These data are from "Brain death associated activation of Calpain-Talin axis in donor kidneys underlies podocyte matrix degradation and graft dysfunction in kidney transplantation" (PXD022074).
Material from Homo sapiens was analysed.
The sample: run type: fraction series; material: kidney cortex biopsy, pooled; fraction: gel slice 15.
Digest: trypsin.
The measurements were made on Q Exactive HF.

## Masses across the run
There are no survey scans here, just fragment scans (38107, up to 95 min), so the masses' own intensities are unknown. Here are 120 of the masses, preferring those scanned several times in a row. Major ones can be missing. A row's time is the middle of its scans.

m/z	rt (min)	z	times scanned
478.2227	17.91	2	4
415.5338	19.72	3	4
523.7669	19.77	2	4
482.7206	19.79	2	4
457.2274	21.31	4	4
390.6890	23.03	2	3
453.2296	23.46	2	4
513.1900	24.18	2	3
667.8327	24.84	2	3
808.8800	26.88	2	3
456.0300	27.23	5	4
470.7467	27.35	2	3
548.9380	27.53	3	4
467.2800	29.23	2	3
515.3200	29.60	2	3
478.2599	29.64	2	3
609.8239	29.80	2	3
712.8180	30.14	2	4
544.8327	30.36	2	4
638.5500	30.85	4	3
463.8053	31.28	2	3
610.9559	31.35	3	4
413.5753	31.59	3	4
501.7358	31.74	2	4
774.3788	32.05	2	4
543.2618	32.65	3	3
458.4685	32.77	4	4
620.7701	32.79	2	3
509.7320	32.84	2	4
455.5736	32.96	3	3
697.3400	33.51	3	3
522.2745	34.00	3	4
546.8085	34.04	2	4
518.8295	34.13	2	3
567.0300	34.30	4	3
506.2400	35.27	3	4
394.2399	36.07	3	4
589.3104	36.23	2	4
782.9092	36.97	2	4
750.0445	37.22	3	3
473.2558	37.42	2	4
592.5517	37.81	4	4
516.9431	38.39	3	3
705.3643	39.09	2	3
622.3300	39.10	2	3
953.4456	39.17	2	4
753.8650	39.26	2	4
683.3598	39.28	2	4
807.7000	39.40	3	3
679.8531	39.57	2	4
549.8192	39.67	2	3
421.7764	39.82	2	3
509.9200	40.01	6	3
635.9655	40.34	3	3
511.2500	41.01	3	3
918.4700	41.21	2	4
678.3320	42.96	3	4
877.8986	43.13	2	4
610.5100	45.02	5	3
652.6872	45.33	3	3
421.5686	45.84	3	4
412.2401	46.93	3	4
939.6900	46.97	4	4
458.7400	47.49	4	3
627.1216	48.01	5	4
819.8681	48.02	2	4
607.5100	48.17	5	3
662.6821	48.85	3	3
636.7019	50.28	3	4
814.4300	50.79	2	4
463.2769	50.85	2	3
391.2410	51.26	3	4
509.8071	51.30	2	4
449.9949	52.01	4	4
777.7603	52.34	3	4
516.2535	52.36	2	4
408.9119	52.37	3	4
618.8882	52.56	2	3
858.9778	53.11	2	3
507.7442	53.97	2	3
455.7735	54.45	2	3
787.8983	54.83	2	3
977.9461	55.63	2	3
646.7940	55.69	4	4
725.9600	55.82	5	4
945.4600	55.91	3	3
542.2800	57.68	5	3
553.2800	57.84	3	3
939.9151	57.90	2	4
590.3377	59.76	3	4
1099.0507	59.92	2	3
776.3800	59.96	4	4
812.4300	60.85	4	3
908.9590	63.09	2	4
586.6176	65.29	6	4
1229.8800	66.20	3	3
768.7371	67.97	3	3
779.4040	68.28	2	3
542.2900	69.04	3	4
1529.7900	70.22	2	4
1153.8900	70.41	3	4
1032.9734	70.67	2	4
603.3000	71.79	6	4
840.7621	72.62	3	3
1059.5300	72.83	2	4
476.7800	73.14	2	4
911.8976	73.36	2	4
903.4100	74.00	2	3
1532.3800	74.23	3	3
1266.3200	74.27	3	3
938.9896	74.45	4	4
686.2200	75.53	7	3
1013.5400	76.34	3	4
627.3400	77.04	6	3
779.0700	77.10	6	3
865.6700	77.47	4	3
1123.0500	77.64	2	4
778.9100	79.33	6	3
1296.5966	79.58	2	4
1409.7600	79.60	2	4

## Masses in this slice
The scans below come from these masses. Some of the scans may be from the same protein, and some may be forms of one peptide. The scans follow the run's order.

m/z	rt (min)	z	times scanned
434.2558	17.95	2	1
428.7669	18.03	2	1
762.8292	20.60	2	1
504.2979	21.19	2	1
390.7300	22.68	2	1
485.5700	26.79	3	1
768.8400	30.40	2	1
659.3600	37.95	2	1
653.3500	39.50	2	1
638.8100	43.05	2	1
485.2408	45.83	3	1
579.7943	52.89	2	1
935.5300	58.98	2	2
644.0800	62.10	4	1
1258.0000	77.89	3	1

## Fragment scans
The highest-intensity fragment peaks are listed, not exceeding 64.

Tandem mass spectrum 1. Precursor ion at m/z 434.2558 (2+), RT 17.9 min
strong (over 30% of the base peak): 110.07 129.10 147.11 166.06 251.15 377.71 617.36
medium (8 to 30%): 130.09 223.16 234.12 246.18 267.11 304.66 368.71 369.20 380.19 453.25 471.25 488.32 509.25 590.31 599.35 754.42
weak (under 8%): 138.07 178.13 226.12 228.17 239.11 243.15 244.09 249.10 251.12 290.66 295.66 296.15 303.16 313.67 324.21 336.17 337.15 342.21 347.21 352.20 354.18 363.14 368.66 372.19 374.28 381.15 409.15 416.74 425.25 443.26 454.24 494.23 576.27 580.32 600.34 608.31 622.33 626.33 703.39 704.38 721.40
Potential peptides:
- IHENKVK	99%
Peaks accounted for:
377.71: y6²⁺
129.10: y1-H2O
251.15: b2
617.36: y5
110.07: Imm-H
147.11: y1
368.71: y6-H2O²⁺
130.09: y1-NH3
223.16: a2
754.42: y6
509.25: int(HENK)
267.11: int(HE)
380.19: b3
599.35: y5-H2O
369.20: y6-NH3²⁺
488.32: y4
246.18: y2
703.39: b6-H2O
354.18: int(ENK-H2O)
622.33: b5
372.19: int(ENK)
425.25: precursor-H2O²⁺
721.40: b6
243.15: int(NK)
342.21: int(NKV)
381.15: int(HEN)
600.34: y5-NH3
363.14: int(HEN-H2O)
228.17: y2-H2O
494.23: b4
704.38: b6-NH3
249.10: int(HE-H2O)
352.20: a3
374.28: y3
303.16: b5-NH3²⁺
244.09: int(EN)
239.11: int(HE-CO)

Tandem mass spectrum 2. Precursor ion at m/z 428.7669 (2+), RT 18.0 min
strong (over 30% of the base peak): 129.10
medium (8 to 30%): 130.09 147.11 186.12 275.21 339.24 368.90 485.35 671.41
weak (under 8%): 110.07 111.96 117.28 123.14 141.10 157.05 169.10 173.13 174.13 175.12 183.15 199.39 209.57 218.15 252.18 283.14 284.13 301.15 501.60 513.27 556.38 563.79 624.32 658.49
Potential peptides:
- GKDAPIKK	99%
Peaks accounted for:
129.10: y1-H2O
671.41: y6
147.11: y1
130.09: y1-NH3
485.35: y4
275.21: y2
339.24: int(PIK)
186.12: b2
556.38: y5
284.13: b3-NH3
283.14: b3-H2O
301.15: b3
169.10: b2-NH3

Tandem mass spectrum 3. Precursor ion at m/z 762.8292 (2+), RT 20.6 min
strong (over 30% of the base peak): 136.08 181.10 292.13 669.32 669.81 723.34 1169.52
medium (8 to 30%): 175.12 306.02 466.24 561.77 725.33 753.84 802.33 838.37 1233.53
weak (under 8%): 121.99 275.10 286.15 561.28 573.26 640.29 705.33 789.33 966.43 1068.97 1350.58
Potential peptides:
- YQSGGGSVSENHM[Oxidation]R	90%
Peaks accounted for:
136.08: Imm-Y
1169.52: y12-CH4SO
292.13: b2
175.12: y1
1233.53: y12
573.26: y4
275.10: b2-NH3
789.33: y6

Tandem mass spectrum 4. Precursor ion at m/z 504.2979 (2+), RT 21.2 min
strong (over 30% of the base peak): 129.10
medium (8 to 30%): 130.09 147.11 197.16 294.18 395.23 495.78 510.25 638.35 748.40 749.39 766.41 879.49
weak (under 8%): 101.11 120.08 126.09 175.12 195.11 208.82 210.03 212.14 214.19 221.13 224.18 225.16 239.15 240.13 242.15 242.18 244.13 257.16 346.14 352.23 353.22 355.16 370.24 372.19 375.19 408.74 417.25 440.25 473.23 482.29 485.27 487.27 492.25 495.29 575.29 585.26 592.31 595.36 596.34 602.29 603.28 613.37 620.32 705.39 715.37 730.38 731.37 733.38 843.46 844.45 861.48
Potential peptides:
- KIQKDTFK	99%
Peaks accounted for:
129.10: y1-H2O
879.49: y7
147.11: y1
766.41: y6
130.09: y1-NH3
749.39: y6-NH3
638.35: y5
395.23: y3
748.40: y6-H2O
510.25: y4
495.78: precursor-NH3²⁺
294.18: y2
861.48: b7
120.08: Imm-F
101.11: a1
595.36: b5-H2O
224.18: b2-H2O
242.18: b2
492.25: y4-H2O
440.25: y7²⁺
214.19: a2
242.15: int(IQ)
495.29: precursor-H2O²⁺
353.22: b3-NH3
370.24: b3
352.23: b3-H2O
485.27: int(IQKD)
225.16: b2-NH3
613.37: b5
244.13: int(KD)
844.45: b7-NH3
372.19: int(QKD)
375.19: y6-NH3²⁺
596.34: b5-NH3
257.16: int(QK)
843.46: b7-H2O
473.23: int(QKDT)

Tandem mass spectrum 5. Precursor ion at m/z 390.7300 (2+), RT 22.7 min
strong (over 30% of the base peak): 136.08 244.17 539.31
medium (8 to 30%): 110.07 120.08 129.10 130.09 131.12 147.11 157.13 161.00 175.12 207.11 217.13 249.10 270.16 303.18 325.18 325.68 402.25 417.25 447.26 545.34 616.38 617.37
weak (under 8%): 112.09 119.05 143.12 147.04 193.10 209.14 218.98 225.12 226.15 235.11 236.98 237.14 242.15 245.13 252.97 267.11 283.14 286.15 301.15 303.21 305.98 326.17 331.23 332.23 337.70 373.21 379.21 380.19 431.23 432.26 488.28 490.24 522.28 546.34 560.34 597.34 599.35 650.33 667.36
Potential peptides:
- VAAHVQR	90%
Peaks accounted for:
539.31: y4
270.16: y4²⁺
402.25: y3
175.12: y1
110.07: Imm-H
303.18: y2
286.15: y2-NH3
242.15: b3
522.28: y4-NH3
112.09: Imm-R-NH3
143.12: a2
379.21: b4
Probably mixed in: YGLDGKK, 2+, precursor 390.72. Ions: y1 147.11, y3 332.23, y4 447.26, y5 560.34, y6 617.37

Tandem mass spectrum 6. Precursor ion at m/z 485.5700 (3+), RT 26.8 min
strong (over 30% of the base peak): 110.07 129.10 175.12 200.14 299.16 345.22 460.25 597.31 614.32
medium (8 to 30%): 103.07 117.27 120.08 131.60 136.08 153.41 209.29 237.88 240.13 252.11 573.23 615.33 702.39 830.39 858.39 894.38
Potential peptides:
- DREGDTALHDAVR	90%
Peaks accounted for:
110.07: Imm-H
175.12: y1
460.25: y4
299.16: y5²⁺
597.31: y5
345.22: y3
858.39: b8
573.23: b5

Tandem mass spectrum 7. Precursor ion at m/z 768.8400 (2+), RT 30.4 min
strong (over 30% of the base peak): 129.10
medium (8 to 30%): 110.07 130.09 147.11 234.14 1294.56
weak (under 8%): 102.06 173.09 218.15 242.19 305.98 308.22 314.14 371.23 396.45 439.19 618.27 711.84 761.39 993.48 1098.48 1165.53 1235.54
Potential peptides:
- TAEHFQEAMEESK	90%
Peaks accounted for:
129.10: y1-H2O
110.07: Imm-H
147.11: y1
234.14: y2
130.09: y1-NH3
618.27: y10²⁺
1235.54: y10
1098.48: y9
173.09: b2
439.19: b4
102.06: Imm-E

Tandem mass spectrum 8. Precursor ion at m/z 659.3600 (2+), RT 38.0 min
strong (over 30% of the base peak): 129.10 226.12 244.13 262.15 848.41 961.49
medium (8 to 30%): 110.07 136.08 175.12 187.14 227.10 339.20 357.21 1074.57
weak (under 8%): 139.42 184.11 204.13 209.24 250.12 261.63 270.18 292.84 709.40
Potential peptides:
- KDIVEASSQKGR	90%
Peaks accounted for:
961.49: y9
244.13: b2
226.12: b2-H2O
357.21: b3
175.12: y1
339.20: b3-H2O
1074.57: y10
227.10: b2-NH3

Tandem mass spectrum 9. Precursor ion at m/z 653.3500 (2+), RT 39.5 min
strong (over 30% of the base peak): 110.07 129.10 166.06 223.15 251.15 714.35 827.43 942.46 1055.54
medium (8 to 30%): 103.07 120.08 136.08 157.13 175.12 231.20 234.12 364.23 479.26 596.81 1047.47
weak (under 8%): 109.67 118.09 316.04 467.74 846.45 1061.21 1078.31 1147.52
Potential peptides:
- IHIDLPNEQAR	99%
Peaks accounted for:
251.15: b2
1055.54: y9
942.46: y8
110.07: Imm-H
827.43: y7
223.15: a2
714.35: y6
175.12: y1
596.81: y10²⁺
364.23: b3
479.26: b4

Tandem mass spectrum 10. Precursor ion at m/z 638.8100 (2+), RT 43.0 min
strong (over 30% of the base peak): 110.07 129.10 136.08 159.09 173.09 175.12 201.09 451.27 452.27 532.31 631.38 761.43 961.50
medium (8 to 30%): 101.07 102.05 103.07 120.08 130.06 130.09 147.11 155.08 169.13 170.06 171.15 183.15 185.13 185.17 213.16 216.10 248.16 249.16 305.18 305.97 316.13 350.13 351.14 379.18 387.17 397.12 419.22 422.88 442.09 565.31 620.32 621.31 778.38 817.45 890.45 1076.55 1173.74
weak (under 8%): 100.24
Potential peptides:
- AEGDSWVLNGTK	98%
Peaks accounted for:
129.10: y1-H2O
173.09: a2
201.09: b2
532.31: y5
159.09: Imm-W
631.38: y6
1076.55: y10
147.11: y1
817.45: y7
102.05: Imm-E
305.18: y3
419.22: y4
130.09: y1-NH3
248.16: y2

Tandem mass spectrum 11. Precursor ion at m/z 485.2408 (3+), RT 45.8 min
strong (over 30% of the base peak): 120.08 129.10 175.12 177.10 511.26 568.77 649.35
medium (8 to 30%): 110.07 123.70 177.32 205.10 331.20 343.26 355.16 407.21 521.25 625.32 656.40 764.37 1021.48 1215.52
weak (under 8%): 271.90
Potential peptides:
- GFLDGSLDKNMTR	99%
Peaks accounted for:
120.08: Imm-F
177.10: a2
568.77: y10²⁺
649.35: y5
175.12: y1
511.26: y9²⁺
764.37: y6
521.25: y4
625.32: y11²⁺
205.10: b2
407.21: y3

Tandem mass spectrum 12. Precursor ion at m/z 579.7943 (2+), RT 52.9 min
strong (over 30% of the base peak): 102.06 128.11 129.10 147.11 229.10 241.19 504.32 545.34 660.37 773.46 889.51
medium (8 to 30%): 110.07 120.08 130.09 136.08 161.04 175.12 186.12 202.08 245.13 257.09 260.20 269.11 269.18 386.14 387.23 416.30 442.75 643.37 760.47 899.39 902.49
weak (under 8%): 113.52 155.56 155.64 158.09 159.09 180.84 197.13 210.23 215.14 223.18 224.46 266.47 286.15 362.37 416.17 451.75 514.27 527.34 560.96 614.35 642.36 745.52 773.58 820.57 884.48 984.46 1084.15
Potential peptides:
- C[Pyro-carbamidomethyl]IELDERLK	75%
- other	25%
Peaks accounted for:
229.10: a2
660.37: y5
545.34: y4
102.06: Imm-E
129.10: y1-H2O
147.11: y1
773.46: y6
386.14: b3
257.09: b2
902.49: y7
130.09: y1-NH3
387.23: y6²⁺
442.75: y7-H2O²⁺
260.20: y2
899.39: b7
416.30: y3
884.48: y7-H2O
451.75: y7²⁺
642.36: y5-H2O
527.34: y4-H2O

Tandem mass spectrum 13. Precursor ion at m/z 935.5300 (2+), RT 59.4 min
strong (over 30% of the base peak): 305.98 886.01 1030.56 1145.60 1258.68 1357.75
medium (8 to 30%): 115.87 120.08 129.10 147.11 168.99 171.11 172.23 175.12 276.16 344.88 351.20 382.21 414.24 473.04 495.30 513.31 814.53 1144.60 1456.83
Potential peptides:
- GITAAVVIN[Deamidated]GSVANVGGTLR	90%
Peaks accounted for:
1145.60: y12
1258.68: y13
1030.56: y11
1357.75: y14
513.31: b6
495.30: b6-H2O
414.24: b5
1456.83: y15
171.11: b2
175.12: y1

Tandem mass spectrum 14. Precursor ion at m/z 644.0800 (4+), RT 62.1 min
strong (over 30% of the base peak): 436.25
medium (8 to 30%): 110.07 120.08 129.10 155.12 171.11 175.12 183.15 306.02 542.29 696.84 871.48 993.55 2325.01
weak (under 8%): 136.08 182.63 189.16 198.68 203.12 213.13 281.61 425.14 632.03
Potential peptides:
- TPLAVELEVLDGHDPDPGRLLC[Carbamidomethyl]R picked at isotope +1	60%
- other	40%
Peaks accounted for:
436.25: y7²⁺
696.84: y12²⁺
871.48: y7
175.12: y1
542.29: y9²⁺
110.07: Imm-H
171.11: a2
425.14: int(DGHD)

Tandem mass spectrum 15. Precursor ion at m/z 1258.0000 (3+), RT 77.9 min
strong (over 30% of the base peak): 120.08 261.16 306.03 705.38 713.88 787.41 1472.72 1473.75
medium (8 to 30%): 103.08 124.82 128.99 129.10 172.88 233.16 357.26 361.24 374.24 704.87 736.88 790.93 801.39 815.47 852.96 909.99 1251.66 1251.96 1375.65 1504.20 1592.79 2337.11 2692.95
Potential peptides:
- LFIVDARPAMAATSFILMTTFPNKELADESQTLK picked at isotope +2	50%
- LFIVDARPAMAATSFILMTTFPN[Deamidated]KELADESQTLK picked at isotope +1	10%
- other	40%
Peaks accounted for, taking the likeliest candidate:
705.38: y6
120.08: Imm-F
261.16: b2
787.41: b15-H2O²⁺
713.88: b14-H2O²⁺
129.10: y1-H2O
736.88: y13²⁺
852.96: b16²⁺
374.24: b3
233.16: a2
361.24: y3
1251.66: precursor-NH3³⁺
815.47: b7

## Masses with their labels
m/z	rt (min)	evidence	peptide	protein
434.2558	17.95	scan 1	IHENKVK	ASPN
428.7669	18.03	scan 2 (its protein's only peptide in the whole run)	GKDAPIKK	APTX (rests on one peptide)
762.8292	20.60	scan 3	YQSGGGSVSENHM[Oxidation]R	CYP20A1
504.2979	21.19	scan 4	KIQKDTFK	ASPN
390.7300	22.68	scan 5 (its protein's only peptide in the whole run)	VAAHVQR	BFSP1 (rests on one peptide)
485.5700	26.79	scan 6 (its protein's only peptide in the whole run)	DREGDTALHDAVR	ANKRD2 (rests on one peptide)
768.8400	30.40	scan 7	TAEHFQEAMEESK	SDF4
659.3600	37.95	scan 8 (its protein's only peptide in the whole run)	KDIVEASSQKGR	CMTR1 (rests on one peptide)
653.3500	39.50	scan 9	IHIDLPNEQAR	PSMC6
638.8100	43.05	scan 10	AEGDSWVLNGTK	ACADS
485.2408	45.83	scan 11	GFLDGSLDKNMTR	CYP20A1
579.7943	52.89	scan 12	C[Pyro-carbamidomethyl]IELDERLK (uncertain)	COPS3, if the peptide is right
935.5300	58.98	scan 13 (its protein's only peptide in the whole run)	GITAAVVIN[Deamidated]GSVANVGGTLR	ACOT1 (rests on one peptide)
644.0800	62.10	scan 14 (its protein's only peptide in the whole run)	TPLAVELEVLDGHDPDPGRLLC[Carbamidomethyl]R picked at isotope +1 (uncertain)	ACOT1, if the peptide is right (rests on one peptide)
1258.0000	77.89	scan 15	LFIVDARPAMAATSFILMTTFPNKELADESQTLK picked at isotope +2 (only a guess)	NSFL1C, if the peptide is right

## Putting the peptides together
- Scans 1 and 4: 2 peptides of Asporin (ASPN, Q9BXN1). These scans cover residues 178-192 of its 380 residues.
- Scans 3 and 11: 2 peptides of Cytochrome P450 20A1 (CYP20A1, Q6UW02). These scans cover residues 110-123 and 208-220 of its 462 residues.